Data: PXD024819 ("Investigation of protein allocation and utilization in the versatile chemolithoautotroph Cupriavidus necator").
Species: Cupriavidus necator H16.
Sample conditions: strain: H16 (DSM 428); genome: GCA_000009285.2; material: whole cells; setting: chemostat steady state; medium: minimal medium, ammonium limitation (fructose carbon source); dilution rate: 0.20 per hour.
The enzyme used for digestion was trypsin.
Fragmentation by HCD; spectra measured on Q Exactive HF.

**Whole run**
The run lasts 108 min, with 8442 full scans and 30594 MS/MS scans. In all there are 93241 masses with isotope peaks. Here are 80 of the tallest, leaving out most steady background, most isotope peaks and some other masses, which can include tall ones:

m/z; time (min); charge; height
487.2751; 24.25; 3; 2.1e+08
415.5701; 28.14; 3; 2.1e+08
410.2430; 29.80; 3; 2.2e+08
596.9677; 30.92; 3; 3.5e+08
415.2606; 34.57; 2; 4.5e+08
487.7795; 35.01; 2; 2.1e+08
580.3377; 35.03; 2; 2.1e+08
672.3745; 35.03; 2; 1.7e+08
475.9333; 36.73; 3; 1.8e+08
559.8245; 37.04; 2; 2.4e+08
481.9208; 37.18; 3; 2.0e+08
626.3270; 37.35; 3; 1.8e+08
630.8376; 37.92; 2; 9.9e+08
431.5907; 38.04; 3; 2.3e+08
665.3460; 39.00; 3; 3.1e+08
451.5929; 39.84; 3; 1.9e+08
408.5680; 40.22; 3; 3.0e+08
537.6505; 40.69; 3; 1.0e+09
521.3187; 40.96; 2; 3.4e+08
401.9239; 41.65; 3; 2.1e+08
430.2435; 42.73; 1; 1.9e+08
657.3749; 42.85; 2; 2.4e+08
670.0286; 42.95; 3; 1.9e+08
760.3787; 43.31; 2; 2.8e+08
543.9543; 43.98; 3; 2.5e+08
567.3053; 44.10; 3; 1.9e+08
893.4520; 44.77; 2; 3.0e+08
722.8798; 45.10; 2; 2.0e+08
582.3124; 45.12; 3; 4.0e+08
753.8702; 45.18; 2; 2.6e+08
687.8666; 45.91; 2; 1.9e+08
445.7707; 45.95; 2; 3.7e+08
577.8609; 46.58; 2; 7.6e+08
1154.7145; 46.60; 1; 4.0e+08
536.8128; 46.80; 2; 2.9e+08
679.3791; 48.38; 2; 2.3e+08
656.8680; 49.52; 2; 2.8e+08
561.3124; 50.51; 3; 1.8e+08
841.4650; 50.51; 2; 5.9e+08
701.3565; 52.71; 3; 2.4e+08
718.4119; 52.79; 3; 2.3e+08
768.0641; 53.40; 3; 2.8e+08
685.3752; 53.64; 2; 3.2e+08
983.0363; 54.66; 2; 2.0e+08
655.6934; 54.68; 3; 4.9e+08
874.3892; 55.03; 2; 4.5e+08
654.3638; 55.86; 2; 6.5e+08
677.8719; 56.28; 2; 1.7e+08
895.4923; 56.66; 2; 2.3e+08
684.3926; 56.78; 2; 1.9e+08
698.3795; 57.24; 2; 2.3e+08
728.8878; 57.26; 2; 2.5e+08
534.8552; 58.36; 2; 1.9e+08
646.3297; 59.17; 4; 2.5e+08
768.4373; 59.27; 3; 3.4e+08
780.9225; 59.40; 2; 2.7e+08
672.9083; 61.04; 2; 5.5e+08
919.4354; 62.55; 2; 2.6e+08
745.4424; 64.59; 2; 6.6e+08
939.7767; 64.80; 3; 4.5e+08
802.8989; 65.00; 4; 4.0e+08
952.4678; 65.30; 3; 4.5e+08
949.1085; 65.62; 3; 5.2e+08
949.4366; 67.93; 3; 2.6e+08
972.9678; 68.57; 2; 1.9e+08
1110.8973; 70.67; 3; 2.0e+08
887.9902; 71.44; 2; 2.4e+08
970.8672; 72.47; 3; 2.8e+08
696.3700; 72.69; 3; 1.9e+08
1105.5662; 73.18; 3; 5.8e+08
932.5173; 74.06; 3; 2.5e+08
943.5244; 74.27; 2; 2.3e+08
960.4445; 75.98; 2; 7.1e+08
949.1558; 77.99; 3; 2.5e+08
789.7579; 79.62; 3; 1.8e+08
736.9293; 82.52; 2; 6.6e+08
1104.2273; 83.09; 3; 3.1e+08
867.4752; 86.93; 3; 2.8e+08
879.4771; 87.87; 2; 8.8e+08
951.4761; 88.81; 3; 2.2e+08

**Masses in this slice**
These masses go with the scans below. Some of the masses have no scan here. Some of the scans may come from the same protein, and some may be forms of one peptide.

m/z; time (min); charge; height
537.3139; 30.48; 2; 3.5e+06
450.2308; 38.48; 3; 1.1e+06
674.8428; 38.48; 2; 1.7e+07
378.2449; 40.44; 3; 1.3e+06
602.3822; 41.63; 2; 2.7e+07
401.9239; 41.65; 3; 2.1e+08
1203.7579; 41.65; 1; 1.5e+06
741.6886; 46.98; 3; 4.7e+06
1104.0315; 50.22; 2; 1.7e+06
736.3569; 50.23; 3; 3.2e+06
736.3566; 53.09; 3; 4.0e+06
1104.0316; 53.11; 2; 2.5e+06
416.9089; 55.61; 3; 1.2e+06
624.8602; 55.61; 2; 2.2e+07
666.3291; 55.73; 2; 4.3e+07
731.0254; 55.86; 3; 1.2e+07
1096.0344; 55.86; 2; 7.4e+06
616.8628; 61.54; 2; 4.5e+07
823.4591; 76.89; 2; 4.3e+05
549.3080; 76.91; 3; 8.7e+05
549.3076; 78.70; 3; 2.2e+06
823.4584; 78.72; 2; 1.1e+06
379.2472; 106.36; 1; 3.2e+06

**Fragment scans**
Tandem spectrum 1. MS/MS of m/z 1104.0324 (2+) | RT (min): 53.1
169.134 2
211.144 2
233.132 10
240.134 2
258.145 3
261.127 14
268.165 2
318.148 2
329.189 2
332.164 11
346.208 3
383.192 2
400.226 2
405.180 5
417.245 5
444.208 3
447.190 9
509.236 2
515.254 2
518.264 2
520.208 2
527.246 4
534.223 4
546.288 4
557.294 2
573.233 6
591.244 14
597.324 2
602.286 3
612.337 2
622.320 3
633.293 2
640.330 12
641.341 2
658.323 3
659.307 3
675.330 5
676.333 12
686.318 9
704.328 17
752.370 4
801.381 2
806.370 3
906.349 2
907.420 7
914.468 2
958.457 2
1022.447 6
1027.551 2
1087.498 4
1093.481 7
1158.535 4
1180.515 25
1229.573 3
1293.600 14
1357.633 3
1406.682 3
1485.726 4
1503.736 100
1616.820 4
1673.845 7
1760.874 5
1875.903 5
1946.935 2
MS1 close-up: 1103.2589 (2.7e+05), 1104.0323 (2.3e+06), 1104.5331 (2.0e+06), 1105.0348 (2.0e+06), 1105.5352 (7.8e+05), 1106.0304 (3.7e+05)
Candidates, best first:
- M[+15.9949]LADSGLPIISADTMEEAAQK (almost certain)
Peaks accounted for: 346.208 y3, 417.245 y4, 546.288 y5, 675.330 y6, 806.370 y7, 907.420 y8, 1022.447 y9, 1093.481 y10, 1180.515 y11, 1293.600 y12, 1406.682 y13, 1503.736 y14, 752.370 y14++, 1616.820 y15, 1673.845 y16, 1760.874 y17, 1875.903 y18, 1946.935 y19, 261.127 b2, 332.164 b3, 447.190 b4, 534.223 b5, 591.244 b6, 704.328 b7, 801.381 b8, 914.468 b9, 1027.551 b10, 258.145 y2-NH3, 1485.726 y14-H2O, 268.165 b3-CH4SO, 383.192 b4-CH4SO, 527.246 b6-CH4SO, 573.233 b6-H2O, 640.330 b7-CH4SO, 686.318 b7-H2O, 233.132 a2, 676.333 a7, 211.144 LP internal, 597.324 PIISAD internal

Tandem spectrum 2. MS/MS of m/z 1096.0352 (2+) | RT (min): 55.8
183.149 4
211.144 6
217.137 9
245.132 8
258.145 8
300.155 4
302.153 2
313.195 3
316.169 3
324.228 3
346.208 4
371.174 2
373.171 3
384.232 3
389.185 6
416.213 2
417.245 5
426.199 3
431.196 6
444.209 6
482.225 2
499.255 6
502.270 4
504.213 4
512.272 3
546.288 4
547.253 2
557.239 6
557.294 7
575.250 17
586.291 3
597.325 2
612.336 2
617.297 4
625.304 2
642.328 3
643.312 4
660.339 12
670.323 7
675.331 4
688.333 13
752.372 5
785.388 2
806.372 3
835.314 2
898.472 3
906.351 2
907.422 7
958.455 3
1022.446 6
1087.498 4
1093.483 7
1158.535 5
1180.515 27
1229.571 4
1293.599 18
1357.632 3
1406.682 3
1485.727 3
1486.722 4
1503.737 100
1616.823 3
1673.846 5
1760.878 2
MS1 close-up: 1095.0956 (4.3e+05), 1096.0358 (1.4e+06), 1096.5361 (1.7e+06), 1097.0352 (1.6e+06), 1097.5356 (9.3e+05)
Compared with scan 1, the neutral mass is about 15.99 Da lighter. The peaks in common include scan 1's y11, y12, y13, y14, y14++, y15, y16 and y17. Shifted by that mass: scan 1's b2 to 245.132, b3 to 316.169, b4 to 431.196, b6 to 575.250, b7 to 688.333.
Candidates, best first:
- MLADSGLPIISADTMEEAAQK (almost certain)
Peaks accounted for: 346.208 y3, 417.245 y4, 546.288 y5, 675.331 y6, 806.372 y7, 907.422 y8, 1022.446 y9, 1093.483 y10, 1180.515 y11, 1293.599 y12, 1406.682 y13, 1503.737 y14, 752.372 y14++, 1616.823 y15, 1673.846 y16, 1760.878 y17, 245.132 b2, 316.169 b3, 431.196 b4, 575.250 b6, 688.333 b7, 785.388 b8, 898.472 b9, 258.145 y2-NH3, 1485.727 y14-H2O, 1486.722 y14-NH3, 557.239 b6-H2O, 670.323 b7-H2O, 217.137 a2, 547.253 a6, 660.339 a7, 183.149 LP-CO internal, 211.144 LP internal, 300.155 LAD internal, 324.228 LPI internal, 373.171 DSGL internal, 597.325 PIISAD internal

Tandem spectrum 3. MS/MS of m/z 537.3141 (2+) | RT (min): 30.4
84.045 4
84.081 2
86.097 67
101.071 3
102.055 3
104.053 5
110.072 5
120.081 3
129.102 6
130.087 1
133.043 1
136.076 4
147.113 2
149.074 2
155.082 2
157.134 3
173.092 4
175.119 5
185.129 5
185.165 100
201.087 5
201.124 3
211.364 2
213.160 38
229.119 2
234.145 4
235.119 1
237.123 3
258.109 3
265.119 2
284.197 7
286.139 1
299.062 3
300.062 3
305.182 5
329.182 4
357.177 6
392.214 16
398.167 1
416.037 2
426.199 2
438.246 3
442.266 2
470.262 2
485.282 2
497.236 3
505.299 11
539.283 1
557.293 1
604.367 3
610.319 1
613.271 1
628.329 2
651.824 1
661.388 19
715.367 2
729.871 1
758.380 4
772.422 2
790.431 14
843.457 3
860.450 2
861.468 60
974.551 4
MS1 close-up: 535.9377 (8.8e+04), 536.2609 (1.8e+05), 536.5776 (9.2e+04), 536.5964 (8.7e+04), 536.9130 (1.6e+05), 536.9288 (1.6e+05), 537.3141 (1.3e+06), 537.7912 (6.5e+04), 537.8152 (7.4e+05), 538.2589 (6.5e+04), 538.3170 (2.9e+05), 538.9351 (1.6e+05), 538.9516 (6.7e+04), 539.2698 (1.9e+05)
Candidates, best first:
- VIAEGVISASK (almost certain)
Peaks accounted for: 147.113 y1, 234.145 y2, 305.182 y3, 392.214 y4, 505.299 y5, 604.367 y6, 661.388 y7, 790.431 y8, 861.468 y9, 974.551 y10, 213.160 b2, 284.197 b3, 470.262 b5, 129.102 y1-H2O, 130.087 y1-NH3, 772.422 y8-H2O, 843.457 y9-H2O, 185.165 a2, 442.266 a5, 157.134 IA-CO internal, 173.092 AE-CO internal, 185.129 IA internal, 201.087 AE internal, 201.124 IS internal, 258.109 AEG internal, 286.139 EGV internal, 357.177 AEGV internal, 84.045 immonium E-H2O, 84.081 immonium K-NH3, 86.097 immonium L/I, 102.055 immonium E

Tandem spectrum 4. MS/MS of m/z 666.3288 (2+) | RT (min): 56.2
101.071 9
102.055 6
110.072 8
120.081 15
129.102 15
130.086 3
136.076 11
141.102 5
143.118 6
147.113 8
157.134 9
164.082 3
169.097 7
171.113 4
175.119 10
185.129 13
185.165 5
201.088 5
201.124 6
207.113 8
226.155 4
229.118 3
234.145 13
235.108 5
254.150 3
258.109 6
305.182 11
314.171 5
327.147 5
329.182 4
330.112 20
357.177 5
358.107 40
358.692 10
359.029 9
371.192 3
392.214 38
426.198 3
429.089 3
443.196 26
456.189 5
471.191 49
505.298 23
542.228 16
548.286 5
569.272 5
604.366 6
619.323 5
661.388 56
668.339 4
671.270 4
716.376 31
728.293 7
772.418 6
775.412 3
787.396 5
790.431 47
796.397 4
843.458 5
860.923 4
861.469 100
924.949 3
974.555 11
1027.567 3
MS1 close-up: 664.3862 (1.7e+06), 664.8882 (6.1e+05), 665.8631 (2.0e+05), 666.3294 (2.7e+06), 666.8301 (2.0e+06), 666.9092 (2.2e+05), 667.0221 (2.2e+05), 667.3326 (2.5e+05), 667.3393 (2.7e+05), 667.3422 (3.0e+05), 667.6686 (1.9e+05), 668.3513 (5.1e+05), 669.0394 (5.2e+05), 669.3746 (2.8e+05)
Compared with scan 3, this peptide measures about 258.03 Da heavier. Recurring here: scan 3's y3, y4, y5, y6, y7, y8, y9 and y10. Moved by the same mass: scan 3's b2 to 471.191 (b4 here), b3 to 542.228 (b5 here), b5 to 728.293 (b7 here).
Candidates, best first:
- C[+39.9949]DVIAEGVISASK (more likely than not)
Peaks accounted for: 147.113 y1, 234.145 y2, 305.182 y3, 392.214 y4, 505.298 y5, 604.366 y6, 661.388 y7, 790.431 y8, 861.469 y9, 974.555 y10, 358.107 b3, 471.191 b4, 542.228 b5, 671.270 b6, 728.293 b7, 129.102 y1-H2O, 130.086 y1-NH3, 772.418 y8-H2O, 843.458 y9-H2O, 330.112 a3, 443.196 a4, 157.134 IA-CO internal, 185.129 IA internal, 201.088 AE internal, 201.124 IS internal, 258.109 AEG internal, 314.171 IAE internal, 357.177 AEGV internal, 371.192 IAEG internal, 102.055 immonium E

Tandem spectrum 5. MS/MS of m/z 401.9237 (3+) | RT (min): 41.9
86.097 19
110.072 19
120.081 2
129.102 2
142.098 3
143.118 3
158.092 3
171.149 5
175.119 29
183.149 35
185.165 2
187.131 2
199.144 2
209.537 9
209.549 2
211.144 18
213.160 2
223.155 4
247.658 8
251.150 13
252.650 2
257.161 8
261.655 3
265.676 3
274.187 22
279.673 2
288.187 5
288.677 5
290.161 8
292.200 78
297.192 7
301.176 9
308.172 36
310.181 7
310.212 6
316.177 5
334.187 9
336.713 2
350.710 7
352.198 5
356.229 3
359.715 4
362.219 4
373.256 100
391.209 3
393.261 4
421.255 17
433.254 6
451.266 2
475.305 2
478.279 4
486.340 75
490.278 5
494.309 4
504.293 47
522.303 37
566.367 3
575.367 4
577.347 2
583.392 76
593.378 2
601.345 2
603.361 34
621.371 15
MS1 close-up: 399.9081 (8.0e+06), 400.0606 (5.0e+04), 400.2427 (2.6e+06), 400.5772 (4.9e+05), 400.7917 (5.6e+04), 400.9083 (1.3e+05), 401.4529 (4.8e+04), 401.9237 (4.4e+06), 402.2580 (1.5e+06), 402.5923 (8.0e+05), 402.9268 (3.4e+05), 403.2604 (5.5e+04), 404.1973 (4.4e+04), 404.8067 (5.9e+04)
Candidates, best first:
- AVHLTVPLVVR (almost certain)
Peaks accounted for: 175.119 y1, 274.187 y2, 373.256 y3, 187.131 y3++, 486.340 y4, 583.392 y5, 292.200 y5++, 308.172 b3, 421.255 b4, 522.303 b5, 261.655 b5++, 621.371 b6, 359.715 b7++, 158.092 y1-NH3, 257.161 y2-NH3, 356.229 y3-NH3, 566.367 y5-NH3, 290.161 b3-H2O, 504.293 b5-H2O, 252.650 b5-H2O++, 603.361 b6-H2O, 350.710 b7-H2O++, 143.118 a2, 393.261 a4, 494.309 a5, 593.378 a6, 171.149 VV-CO internal, 183.149 PL-CO internal, 185.165 LV-CO internal, 199.144 VV internal, 211.144 PL internal, 213.160 LV internal, 223.155 HL-CO internal, 251.150 HL internal, 310.212 VPL internal, 334.187 HLT-H2O internal, 352.198 HLT internal, 451.266 VHLT internal, 86.097 immonium L/I, 110.072 immonium H

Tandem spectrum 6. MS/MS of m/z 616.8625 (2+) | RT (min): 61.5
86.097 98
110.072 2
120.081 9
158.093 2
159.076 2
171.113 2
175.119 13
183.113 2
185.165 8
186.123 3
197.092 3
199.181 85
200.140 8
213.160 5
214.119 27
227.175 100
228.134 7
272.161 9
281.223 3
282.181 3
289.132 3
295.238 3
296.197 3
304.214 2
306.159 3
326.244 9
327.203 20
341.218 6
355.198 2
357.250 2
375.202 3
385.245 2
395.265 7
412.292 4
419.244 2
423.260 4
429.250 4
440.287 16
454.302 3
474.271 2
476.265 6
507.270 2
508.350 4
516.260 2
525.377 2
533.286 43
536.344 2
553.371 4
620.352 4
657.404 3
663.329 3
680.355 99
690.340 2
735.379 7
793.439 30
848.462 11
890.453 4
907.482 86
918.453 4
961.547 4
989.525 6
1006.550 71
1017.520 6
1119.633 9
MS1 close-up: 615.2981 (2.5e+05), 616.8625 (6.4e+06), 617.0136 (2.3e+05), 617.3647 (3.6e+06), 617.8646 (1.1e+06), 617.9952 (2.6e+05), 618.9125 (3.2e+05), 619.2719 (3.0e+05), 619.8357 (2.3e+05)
Candidates, best first:
- ILVNIFGGIMR (almost certain)
Peaks accounted for: 175.119 y1, 306.159 y2, 419.244 y3, 476.265 y4, 533.286 y5, 680.355 y6, 793.439 y7, 907.482 y8, 1006.550 y9, 1119.633 y10, 227.175 b2, 326.244 b3, 440.287 b4, 553.371 b5, 158.093 y1-NH3, 289.132 y2-NH3, 516.260 y5-NH3, 663.329 y6-NH3, 890.453 y8-NH3, 989.525 y9-NH3, 423.260 b4-NH3, 536.344 b5-NH3, 199.181 a2, 412.292 a4, 525.377 a5, 171.113 GI internal, 185.165 LV-CO internal, 186.123 VN-CO internal, 200.140 NI-CO internal, 213.160 LV internal, 214.119 VN internal, 228.134 NI internal, 327.203 LVN internal, 375.202 NIF internal, 474.271 VNIF internal, 86.097 immonium L/I, 120.081 immonium F

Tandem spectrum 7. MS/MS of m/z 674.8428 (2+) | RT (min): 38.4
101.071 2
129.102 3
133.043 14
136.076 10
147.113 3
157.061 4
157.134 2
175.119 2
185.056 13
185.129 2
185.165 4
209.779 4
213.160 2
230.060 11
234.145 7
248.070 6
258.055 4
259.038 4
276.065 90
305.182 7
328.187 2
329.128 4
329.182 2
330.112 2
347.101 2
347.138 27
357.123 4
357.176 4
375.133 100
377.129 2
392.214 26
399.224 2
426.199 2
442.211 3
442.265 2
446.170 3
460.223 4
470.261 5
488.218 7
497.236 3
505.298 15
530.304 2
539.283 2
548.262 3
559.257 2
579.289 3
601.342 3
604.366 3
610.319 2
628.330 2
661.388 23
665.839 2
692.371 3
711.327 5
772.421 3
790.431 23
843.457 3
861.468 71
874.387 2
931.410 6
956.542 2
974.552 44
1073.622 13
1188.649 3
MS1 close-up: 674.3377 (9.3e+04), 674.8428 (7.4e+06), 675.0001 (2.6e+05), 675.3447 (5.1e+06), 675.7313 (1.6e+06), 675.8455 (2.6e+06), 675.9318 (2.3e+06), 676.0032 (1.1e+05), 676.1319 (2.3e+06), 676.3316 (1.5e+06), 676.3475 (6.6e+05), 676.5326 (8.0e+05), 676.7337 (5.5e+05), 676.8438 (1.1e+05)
Relative to scan 3, this peptide measures about 275.06 Da heavier. Shared peaks include that scan's y3, y4, y5, y6, y7, y8, y9 and y10. Shifted by that mass: that scan's b2 to 488.218 (b4 here), b3 to 559.257 (b5 here).
Candidates, best first:
- C[+57.0215]DVIAEGVISASK (almost certain)
Peaks accounted for: 147.113 y1, 234.145 y2, 305.182 y3, 392.214 y4, 505.298 y5, 604.366 y6, 661.388 y7, 790.431 y8, 861.468 y9, 974.552 y10, 1073.622 y11, 1188.649 y12, 276.065 b2, 375.133 b3, 488.218 b4, 559.257 b5, 129.102 y1-H2O, 772.421 y8-H2O, 843.457 y9-H2O, 956.542 y10-H2O, 258.055 b2-H2O, 357.123 b3-H2O, 133.043 a1, 248.070 a2, 347.138 a3, 460.223 a4, 665.839 prec-H2O++, 185.165 VI-CO internal, 213.160 VI internal, 328.187 DVI internal, 357.176 AEGV internal, 399.224 DVIA internal
Looks chimeric with: LAGVDHM[+15.9949]HTGTAVGKLEGDPLTVQGYYNVC[+57.0215]R (5+), giving 175.119 y1, 185.129 b2, 548.262 y4, 711.327 y5, 874.387 y6, 931.410 y7

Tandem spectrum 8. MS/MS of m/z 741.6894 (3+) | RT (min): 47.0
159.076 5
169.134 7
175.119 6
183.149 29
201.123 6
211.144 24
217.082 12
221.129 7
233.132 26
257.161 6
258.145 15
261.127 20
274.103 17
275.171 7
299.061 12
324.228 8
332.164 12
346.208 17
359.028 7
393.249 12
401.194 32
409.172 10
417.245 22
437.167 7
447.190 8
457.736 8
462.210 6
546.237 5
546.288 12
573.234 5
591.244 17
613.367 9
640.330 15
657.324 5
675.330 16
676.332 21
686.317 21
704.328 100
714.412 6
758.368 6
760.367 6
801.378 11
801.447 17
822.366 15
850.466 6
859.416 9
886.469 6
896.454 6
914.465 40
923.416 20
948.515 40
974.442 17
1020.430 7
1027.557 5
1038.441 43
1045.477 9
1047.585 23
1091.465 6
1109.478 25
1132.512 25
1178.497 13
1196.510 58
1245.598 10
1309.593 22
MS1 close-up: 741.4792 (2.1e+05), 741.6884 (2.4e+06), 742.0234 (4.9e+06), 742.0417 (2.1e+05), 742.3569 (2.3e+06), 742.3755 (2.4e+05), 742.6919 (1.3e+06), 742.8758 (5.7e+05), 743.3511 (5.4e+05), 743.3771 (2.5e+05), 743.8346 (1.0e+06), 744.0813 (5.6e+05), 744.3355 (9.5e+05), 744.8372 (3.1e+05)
Against scan 1, this peptide measures about 16.00 Da heavier. Recurring here: that scan's b7, b8, b9, b10, y3, y4, y5 and y6. Shifted by that mass: scan 1's y7 to 822.366, y8 to 923.416, y9 to 1038.441, y10 to 1109.478, y11 to 1196.510.
Candidates, best first:
- M[+15.9949]LADSGLPIISADTM[+15.9949]EEAAQK (almost certain)
Peaks accounted for: 275.171 y2, 346.208 y3, 417.245 y4, 546.288 y5, 675.330 y6, 822.366 y7, 923.416 y8, 462.210 y8++, 1038.441 y9, 1109.478 y10, 1196.510 y11, 1309.593 y12, 760.367 y14++, 261.127 b2, 332.164 b3, 447.190 b4, 591.244 b6, 704.328 b7, 801.378 b8, 914.465 b9, 1027.557 b10, 257.161 y2-H2O, 258.145 y2-NH3, 657.324 y6-H2O, 758.368 y7-CH4SO, 859.416 y8-CH4SO, 974.442 y9-CH4SO, 1020.430 y9-H2O, 1045.477 y10-CH4SO, 1091.465 y10-H2O, 546.237 y10-H2O++, 1132.512 y11-CH4SO, 1178.497 y11-H2O, 1245.598 y12-CH4SO, 573.234 b6-H2O, 640.330 b7-CH4SO, 686.317 b7-H2O, 850.466 b9-CH4SO, 896.454 b9-H2O, 233.132 a2, 676.332 a7, 886.469 a9, 159.076 SA internal, 183.149 LP-CO internal, 201.123 IS internal, 211.144 LP internal, 217.082 DT internal, 274.103 ADS internal, 324.228 LPI internal

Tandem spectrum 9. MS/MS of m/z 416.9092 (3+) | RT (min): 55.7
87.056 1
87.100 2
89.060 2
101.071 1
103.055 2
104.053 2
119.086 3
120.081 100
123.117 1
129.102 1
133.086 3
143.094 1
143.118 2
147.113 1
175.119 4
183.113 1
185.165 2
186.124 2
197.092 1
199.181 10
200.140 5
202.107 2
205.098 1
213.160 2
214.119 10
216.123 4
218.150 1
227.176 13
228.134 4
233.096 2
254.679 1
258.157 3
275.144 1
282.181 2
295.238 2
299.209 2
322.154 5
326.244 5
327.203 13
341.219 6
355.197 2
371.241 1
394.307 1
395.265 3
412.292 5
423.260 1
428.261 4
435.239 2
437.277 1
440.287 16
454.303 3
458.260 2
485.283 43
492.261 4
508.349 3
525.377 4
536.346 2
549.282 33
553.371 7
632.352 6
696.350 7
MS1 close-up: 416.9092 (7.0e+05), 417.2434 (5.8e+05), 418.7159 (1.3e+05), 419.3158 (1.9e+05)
Compared with scan 6, this peptide measures about 16.00 Da heavier. Recurring here: scan 6's b2, b3, b4, b5 and y1. Shifted by that mass: scan 6's y2 to 322.154, y3 to 435.239, y4 to 492.261, y5 to 549.282, y6 to 696.350.
Candidates, best first:
- ILVNIFGGIM[+15.9949]R (almost certain)
Peaks accounted for: 175.119 y1, 322.154 y2, 435.239 y3, 492.261 y4, 549.282 y5, 275.144 y5++, 696.350 y6, 227.176 b2, 326.244 b3, 440.287 b4, 553.371 b5, 258.157 y2-CH4SO, 371.241 y3-CH4SO, 428.261 y4-CH4SO, 485.283 y5-CH4SO, 632.352 y6-CH4SO, 423.260 b4-NH3, 536.346 b5-NH3, 199.181 a2, 412.292 a4, 525.377 a5, 185.165 LV-CO internal, 186.124 VN-CO internal, 200.140 NI-CO internal, 205.098 FG internal, 213.160 LV internal, 214.119 VN internal, 228.134 NI internal, 327.203 LVN internal, 87.056 immonium N, 104.053 immonium M, 120.081 immonium F

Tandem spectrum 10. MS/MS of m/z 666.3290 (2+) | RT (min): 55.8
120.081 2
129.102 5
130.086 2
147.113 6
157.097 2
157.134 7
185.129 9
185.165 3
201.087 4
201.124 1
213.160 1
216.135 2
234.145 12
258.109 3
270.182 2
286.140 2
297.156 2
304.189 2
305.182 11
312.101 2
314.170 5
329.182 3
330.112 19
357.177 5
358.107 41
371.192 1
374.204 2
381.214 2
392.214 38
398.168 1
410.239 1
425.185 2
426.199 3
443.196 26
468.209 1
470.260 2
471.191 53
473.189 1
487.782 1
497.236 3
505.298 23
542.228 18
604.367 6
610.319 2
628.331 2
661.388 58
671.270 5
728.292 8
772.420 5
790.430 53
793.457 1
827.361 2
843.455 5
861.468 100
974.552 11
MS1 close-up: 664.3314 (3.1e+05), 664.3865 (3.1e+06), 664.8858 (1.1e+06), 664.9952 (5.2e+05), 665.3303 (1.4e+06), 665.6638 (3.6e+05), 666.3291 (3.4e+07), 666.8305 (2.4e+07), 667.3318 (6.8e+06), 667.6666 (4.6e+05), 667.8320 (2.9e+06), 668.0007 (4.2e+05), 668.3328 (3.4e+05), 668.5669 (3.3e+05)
Relative to scan 7, the neutral mass is about 17.03 Da lighter. The peaks in common include that scan's y3, y4, y5, y6, y7, y8, y9 and y10. Shifted by that mass: that scan's b3 to 358.107, b4 to 471.191, b5 to 542.228.
Candidates, best first:
- C[+39.9949]DVIAEGVISASK (more likely than not)
Peaks accounted for: 147.113 y1, 234.145 y2, 305.182 y3, 392.214 y4, 505.298 y5, 604.367 y6, 661.388 y7, 790.430 y8, 861.468 y9, 974.552 y10, 487.782 y10++, 358.107 b3, 471.191 b4, 542.228 b5, 671.270 b6, 728.292 b7, 827.361 b8, 129.102 y1-H2O, 130.086 y1-NH3, 216.135 y2-H2O, 374.204 y4-H2O, 772.420 y8-H2O, 843.455 y9-H2O, 330.112 a3, 443.196 a4, 157.097 GV internal, 157.134 IA-CO internal, 185.129 IA internal, 185.165 VI-CO internal, 201.087 AE internal, 201.124 IS internal, 213.160 VI internal, 258.109 AEG internal, 270.182 GVI internal, 286.140 EGV internal, 314.170 IAE internal, 357.177 AEGV internal, 371.192 IAEG internal

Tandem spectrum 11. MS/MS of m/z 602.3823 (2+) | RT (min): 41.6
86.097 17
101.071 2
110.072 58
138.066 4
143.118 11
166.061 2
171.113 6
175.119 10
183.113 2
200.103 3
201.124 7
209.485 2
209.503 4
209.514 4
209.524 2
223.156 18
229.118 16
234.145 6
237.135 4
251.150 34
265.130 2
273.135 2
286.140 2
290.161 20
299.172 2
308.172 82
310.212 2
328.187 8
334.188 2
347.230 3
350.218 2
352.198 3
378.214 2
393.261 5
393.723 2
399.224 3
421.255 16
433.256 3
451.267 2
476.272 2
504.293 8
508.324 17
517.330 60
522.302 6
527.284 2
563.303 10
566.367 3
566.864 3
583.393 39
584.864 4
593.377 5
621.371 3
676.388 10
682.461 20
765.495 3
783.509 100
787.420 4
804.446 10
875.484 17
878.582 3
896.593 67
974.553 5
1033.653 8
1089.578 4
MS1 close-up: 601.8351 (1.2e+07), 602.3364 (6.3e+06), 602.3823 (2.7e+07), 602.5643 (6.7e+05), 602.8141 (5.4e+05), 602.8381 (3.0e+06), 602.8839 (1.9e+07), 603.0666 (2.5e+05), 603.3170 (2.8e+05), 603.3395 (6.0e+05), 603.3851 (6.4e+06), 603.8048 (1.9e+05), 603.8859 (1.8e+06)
Same neutral mass as scan 5, in a different charge state and at about the same time. Recurring here: that scan's b3, b4, b5, b6, y1 and y5.
Candidates, best first:
- AVHLTVPLVVR (almost certain)
Peaks accounted for: 175.119 y1, 583.393 y5, 682.461 y6, 783.509 y7, 896.593 y8, 1033.653 y9, 517.330 y9++, 566.864 y10++, 171.113 b2, 308.172 b3, 421.255 b4, 522.302 b5, 621.371 b6, 566.367 y5-NH3, 765.495 y7-H2O, 878.582 y8-H2O, 508.324 y9-H2O++, 290.161 b3-H2O, 504.293 b5-H2O, 143.118 a2, 393.261 a4, 593.377 prec-H2O++, 183.113 TV-H2O internal, 201.124 TV internal, 223.156 HL-CO internal, 237.135 VH internal, 251.150 HL internal, 310.212 VPL internal, 334.188 HLT-H2O internal, 350.218 VHL internal, 352.198 HLT internal, 451.267 VHLT internal, 86.097 immonium L/I, 110.072 immonium H
Looks chimeric with: LDVAQISEISK (2+), giving 229.118 b2, 234.145 y2, 328.187 b3, 347.230 y3, 399.224 b4, 476.272 y4, 527.284 b5, 563.303 y5, 676.388 y6, 804.446 y7, 875.484 y8, 974.553 y9, 1089.578 y10

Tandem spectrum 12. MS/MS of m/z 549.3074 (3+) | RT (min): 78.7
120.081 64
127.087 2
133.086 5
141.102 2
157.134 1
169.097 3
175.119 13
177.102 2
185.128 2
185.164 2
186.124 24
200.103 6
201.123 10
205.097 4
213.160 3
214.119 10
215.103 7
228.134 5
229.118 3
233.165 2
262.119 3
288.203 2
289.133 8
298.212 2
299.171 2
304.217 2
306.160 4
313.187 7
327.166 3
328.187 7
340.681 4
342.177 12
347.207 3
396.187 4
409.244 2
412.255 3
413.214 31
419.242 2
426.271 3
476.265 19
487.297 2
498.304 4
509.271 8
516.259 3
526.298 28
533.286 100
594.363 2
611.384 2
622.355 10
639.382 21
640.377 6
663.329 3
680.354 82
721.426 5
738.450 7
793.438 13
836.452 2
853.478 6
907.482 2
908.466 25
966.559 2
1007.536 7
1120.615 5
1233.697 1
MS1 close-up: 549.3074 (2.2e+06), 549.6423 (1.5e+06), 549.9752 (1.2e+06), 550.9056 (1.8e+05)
Compared with scan 6, the neutral mass is about 413.19 Da heavier. Recurring here: scan 6's y1, y2, y3, y4, y5, y6 and y7. Moved by the same mass: scan 6's b4 to 853.478 (b8 here), b5 to 966.559 (b9 here).
Candidates, best first:
- NVQAILVN[+0.9840]IFGGIMR (almost certain)
Peaks accounted for: 175.119 y1, 306.160 y2, 419.242 y3, 476.265 y4, 533.286 y5, 680.354 y6, 340.681 y6++, 793.438 y7, 908.466 y8, 1007.536 y9, 1120.615 y10, 1233.697 y11, 214.119 b2, 342.177 b3, 413.214 b4, 526.298 b5, 639.382 b6, 738.450 b7, 853.478 b8, 966.559 b9, 289.133 y2-NH3, 516.259 y5-NH3, 663.329 y6-NH3, 396.187 b4-NH3, 509.271 b5-NH3, 622.355 b6-NH3, 721.426 b7-NH3, 836.452 b8-NH3, 186.124 a2, 498.304 a5, 611.384 a6, 157.134 AI-CO internal, 177.102 FG-CO internal, 185.128 AI internal, 185.164 LV-CO internal, 200.103 QA internal, 201.123 N[+0.9840]I-CO internal, 205.097 FG internal, 213.160 LV internal, 215.103 VN[+0.9840] internal, 228.134 VQ internal, 229.118 N[+0.9840]I internal, 262.119 FGG internal, 298.212 AIL internal, 299.171 VQA internal, 313.187 QAI internal, 328.187 LVN[+0.9840] internal, 412.255 VQAI internal, 426.271 QAIL internal, 120.081 immonium F

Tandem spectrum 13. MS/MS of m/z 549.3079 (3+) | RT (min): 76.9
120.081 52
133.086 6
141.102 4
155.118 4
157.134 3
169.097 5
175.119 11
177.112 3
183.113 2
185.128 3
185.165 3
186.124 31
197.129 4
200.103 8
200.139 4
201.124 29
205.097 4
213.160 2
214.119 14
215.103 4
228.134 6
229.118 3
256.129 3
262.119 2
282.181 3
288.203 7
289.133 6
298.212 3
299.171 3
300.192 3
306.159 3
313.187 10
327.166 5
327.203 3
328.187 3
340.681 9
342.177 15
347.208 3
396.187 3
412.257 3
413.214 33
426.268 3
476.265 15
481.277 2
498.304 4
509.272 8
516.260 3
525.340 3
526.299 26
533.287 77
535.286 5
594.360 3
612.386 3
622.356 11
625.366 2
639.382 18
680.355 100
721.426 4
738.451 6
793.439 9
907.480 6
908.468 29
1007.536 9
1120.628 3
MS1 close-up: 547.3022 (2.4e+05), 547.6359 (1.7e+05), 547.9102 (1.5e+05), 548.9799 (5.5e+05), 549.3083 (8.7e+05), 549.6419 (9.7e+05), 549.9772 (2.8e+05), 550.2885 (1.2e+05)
The same precursor as scan 12, but 2 min earlier. The peaks in common include that scan's y4, y5, y6, y6++, y7, y8, y9 and y10.
Candidates, best first:
- NVQAILVN[+0.9840]IFGGIMR (almost certain)
Peaks accounted for: 175.119 y1, 306.159 y2, 476.265 y4, 533.287 y5, 680.355 y6, 340.681 y6++, 793.439 y7, 908.468 y8, 1007.536 y9, 1120.628 y10, 214.119 b2, 342.177 b3, 413.214 b4, 526.299 b5, 639.382 b6, 738.451 b7, 289.133 y2-NH3, 516.260 y5-NH3, 396.187 b4-NH3, 509.272 b5-NH3, 622.356 b6-NH3, 721.426 b7-NH3, 186.124 a2, 498.304 a5, 157.134 AI-CO internal, 185.128 AI internal, 185.165 LV-CO internal, 200.103 QA internal, 200.139 VQ-CO internal, 201.124 N[+0.9840]I-CO internal, 205.097 FG internal, 213.160 LV internal, 215.103 VN[+0.9840] internal, 228.134 VQ internal, 229.118 N[+0.9840]I internal, 262.119 FGG internal, 298.212 AIL internal, 299.171 VQA internal, 313.187 QAI internal, 328.187 LVN[+0.9840] internal, 412.257 VQAI internal, 426.268 QAIL internal, 120.081 immonium F

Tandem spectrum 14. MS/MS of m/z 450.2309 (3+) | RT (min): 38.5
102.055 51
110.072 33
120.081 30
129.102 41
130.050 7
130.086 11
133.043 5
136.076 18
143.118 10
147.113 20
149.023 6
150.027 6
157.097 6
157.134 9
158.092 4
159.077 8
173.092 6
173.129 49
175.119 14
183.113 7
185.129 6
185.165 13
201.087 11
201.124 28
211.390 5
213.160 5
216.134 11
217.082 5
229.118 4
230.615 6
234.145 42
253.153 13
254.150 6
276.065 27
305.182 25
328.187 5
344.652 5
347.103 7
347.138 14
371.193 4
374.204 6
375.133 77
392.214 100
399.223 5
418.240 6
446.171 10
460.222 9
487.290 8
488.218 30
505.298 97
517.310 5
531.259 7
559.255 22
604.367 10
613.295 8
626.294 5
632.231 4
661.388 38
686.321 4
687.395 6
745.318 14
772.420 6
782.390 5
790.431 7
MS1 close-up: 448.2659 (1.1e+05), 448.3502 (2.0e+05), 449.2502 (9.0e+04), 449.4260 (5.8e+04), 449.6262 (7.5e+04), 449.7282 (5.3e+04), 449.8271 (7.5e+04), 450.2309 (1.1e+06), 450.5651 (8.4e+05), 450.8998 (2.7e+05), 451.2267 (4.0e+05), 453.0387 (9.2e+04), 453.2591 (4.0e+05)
The same neutral mass as scan 7, at another charge and at about the same time. Recurring here: that scan's y1, y2, y3, y4, y5, y6, y7 and y8.
Candidates, best first:
- C[+57.0215]DVIAEGVISASK (almost certain)
Peaks accounted for: 147.113 y1, 234.145 y2, 305.182 y3, 392.214 y4, 505.298 y5, 253.153 y5++, 604.367 y6, 661.388 y7, 790.431 y8, 276.065 b2, 375.133 b3, 488.218 b4, 559.255 b5, 745.318 b7, 129.102 y1-H2O, 130.086 y1-NH3, 216.134 y2-H2O, 374.204 y4-H2O, 487.290 y5-H2O, 772.420 y8-H2O, 133.043 a1, 347.138 a3, 460.222 a4, 531.259 a5, 157.097 GV internal, 157.134 IA-CO internal, 159.077 SA internal, 173.092 AE-CO internal, 173.129 IS-CO internal, 183.113 IS-H2O internal, 185.129 IA internal, 185.165 VI-CO internal, 201.087 AE internal, 201.124 IS internal, 213.160 VI internal, 328.187 DVI internal, 371.193 IAEG internal, 399.223 DVIA internal, 102.055 immonium E

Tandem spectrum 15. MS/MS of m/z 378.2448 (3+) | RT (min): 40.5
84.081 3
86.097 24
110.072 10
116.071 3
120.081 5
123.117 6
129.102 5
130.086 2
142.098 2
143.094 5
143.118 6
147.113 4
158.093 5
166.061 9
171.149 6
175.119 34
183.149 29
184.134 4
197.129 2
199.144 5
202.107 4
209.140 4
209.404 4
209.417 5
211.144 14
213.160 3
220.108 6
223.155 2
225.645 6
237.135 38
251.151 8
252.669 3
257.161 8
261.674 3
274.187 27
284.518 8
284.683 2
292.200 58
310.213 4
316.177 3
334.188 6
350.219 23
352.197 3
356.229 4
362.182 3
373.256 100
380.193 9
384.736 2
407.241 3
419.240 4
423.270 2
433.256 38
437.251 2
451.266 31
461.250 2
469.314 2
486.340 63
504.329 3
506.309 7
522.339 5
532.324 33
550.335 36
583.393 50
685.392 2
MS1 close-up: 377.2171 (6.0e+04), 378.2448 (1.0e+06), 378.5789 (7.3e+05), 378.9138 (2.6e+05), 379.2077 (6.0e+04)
Relative to scan 5, this peptide measures about 71.04 Da lighter. Shared peaks include that scan's y1, y2, y3, y4, y5 and y5++. Moved by the same mass: that scan's b3 to 237.135 (b2 here), b4 to 350.219 (b3 here), b5 to 451.266 (b4 here), b6 to 550.335 (b5 here).
Candidates, best first:
- VHLTVPLVVR (almost certain)
Peaks accounted for: 175.119 y1, 274.187 y2, 373.256 y3, 486.340 y4, 583.393 y5, 292.200 y5++, 237.135 b2, 350.219 b3, 451.266 b4, 550.335 b5, 158.093 y1-NH3, 257.161 y2-NH3, 356.229 y3-NH3, 469.314 y4-NH3, 433.256 b4-H2O, 532.324 b5-H2O, 209.140 a2, 423.270 a4, 522.339 a5, 171.149 VV-CO internal, 183.149 PL-CO internal, 197.129 VP internal, 199.144 VV internal, 211.144 PL internal, 213.160 LV internal, 223.155 HL-CO internal, 251.151 HL internal, 310.213 VPL internal, 334.188 HLT-H2O internal, 352.197 HLT internal, 86.097 immonium L/I, 110.072 immonium H

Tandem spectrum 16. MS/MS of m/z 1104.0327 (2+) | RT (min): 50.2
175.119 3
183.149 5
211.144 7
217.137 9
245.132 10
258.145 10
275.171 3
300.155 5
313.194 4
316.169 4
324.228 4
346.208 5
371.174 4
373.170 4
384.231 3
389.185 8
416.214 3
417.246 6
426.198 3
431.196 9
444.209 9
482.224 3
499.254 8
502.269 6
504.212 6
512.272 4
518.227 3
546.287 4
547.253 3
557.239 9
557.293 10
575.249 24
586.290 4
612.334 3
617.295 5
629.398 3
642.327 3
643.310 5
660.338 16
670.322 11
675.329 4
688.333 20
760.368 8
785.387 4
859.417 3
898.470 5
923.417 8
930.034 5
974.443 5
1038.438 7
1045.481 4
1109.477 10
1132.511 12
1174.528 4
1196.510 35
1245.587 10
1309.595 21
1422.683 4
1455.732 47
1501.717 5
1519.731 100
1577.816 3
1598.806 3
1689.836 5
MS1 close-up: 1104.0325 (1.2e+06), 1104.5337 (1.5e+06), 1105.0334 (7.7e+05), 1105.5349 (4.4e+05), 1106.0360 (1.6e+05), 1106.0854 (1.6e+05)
Same precursor as scan 1, but 3 min earlier. A modification may sit on another residue here, which would move the fragments between the two sites. Recurring here: scan 1's y3, y4, y5 and y6.
Candidates, best first:
- MLADSGLPIISADTM[+15.9949]EEAAQK (almost certain)
Peaks accounted for: 275.171 y2, 346.208 y3, 417.246 y4, 546.287 y5, 675.329 y6, 923.417 y8, 1038.438 y9, 1109.477 y10, 1196.510 y11, 1309.595 y12, 1422.683 y13, 1519.731 y14, 760.368 y14++, 1689.836 y16, 245.132 b2, 316.169 b3, 431.196 b4, 518.227 b5, 575.249 b6, 688.333 b7, 785.387 b8, 898.470 b9, 258.145 y2-NH3, 859.417 y8-CH4SO, 974.443 y9-CH4SO, 1045.481 y10-CH4SO, 1132.511 y11-CH4SO, 1245.587 y12-CH4SO, 1455.732 y14-CH4SO, 1501.717 y14-H2O, 557.239 b6-H2O, 670.322 b7-H2O, 217.137 a2, 547.253 a6, 660.338 a7, 183.149 LP-CO internal, 211.144 LP internal, 300.155 LAD internal, 324.228 LPI internal, 373.170 DSGL internal

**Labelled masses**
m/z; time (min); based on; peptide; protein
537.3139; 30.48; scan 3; VIAEGVISASK; sucC
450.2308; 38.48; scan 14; C[+57.0215]DVIAEGVISASK; sucC
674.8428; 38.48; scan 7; C[+57.0215]DVIAEGVISASK; sucC
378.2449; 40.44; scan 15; VHLTVPLVVR; sucC
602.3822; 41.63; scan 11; AVHLTVPLVVR; sucC
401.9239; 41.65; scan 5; AVHLTVPLVVR; sucC
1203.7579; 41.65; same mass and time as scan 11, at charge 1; AVHLTVPLVVR; sucC
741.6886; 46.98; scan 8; M[+15.9949]LADSGLPIISADTM[+15.9949]EEAAQK; sucC
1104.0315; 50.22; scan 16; MLADSGLPIISADTM[+15.9949]EEAAQK; sucC
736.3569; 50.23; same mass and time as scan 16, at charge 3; MLADSGLPIISADTM[+15.9949]EEAAQK; sucC
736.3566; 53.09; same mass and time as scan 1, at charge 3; M[+15.9949]LADSGLPIISADTMEEAAQK; sucC
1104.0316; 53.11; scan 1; M[+15.9949]LADSGLPIISADTMEEAAQK; sucC
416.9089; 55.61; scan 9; ILVNIFGGIM[+15.9949]R; sucC
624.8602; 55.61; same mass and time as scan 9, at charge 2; ILVNIFGGIM[+15.9949]R; sucC
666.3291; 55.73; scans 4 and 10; C[+39.9949]DVIAEGVISASK (uncertain); sucC, if the peptide is right
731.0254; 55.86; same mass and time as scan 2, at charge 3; MLADSGLPIISADTMEEAAQK; sucC
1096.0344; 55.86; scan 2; MLADSGLPIISADTMEEAAQK; sucC
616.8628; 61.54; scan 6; ILVNIFGGIMR; sucC
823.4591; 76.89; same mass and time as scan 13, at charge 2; NVQAILVN[+0.9840]IFGGIMR; sucC
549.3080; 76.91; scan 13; NVQAILVN[+0.9840]IFGGIMR; sucC
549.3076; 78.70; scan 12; NVQAILVN[+0.9840]IFGGIMR; sucC
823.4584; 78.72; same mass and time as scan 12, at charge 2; NVQAILVN[+0.9840]IFGGIMR; sucC
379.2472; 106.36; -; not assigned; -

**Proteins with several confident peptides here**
- Scans 1, 2, 3, 5, 6, 7, 8, 9, 11, 12, 13, 14, 15 and 16: 7 peptides of Succinate--CoA ligase [ADP-forming] subunit beta (sucC, Q0KE75). These scans cover residues 310-348 and 360-380 of its 388 residues. Scans 4 and 10 may belong here too.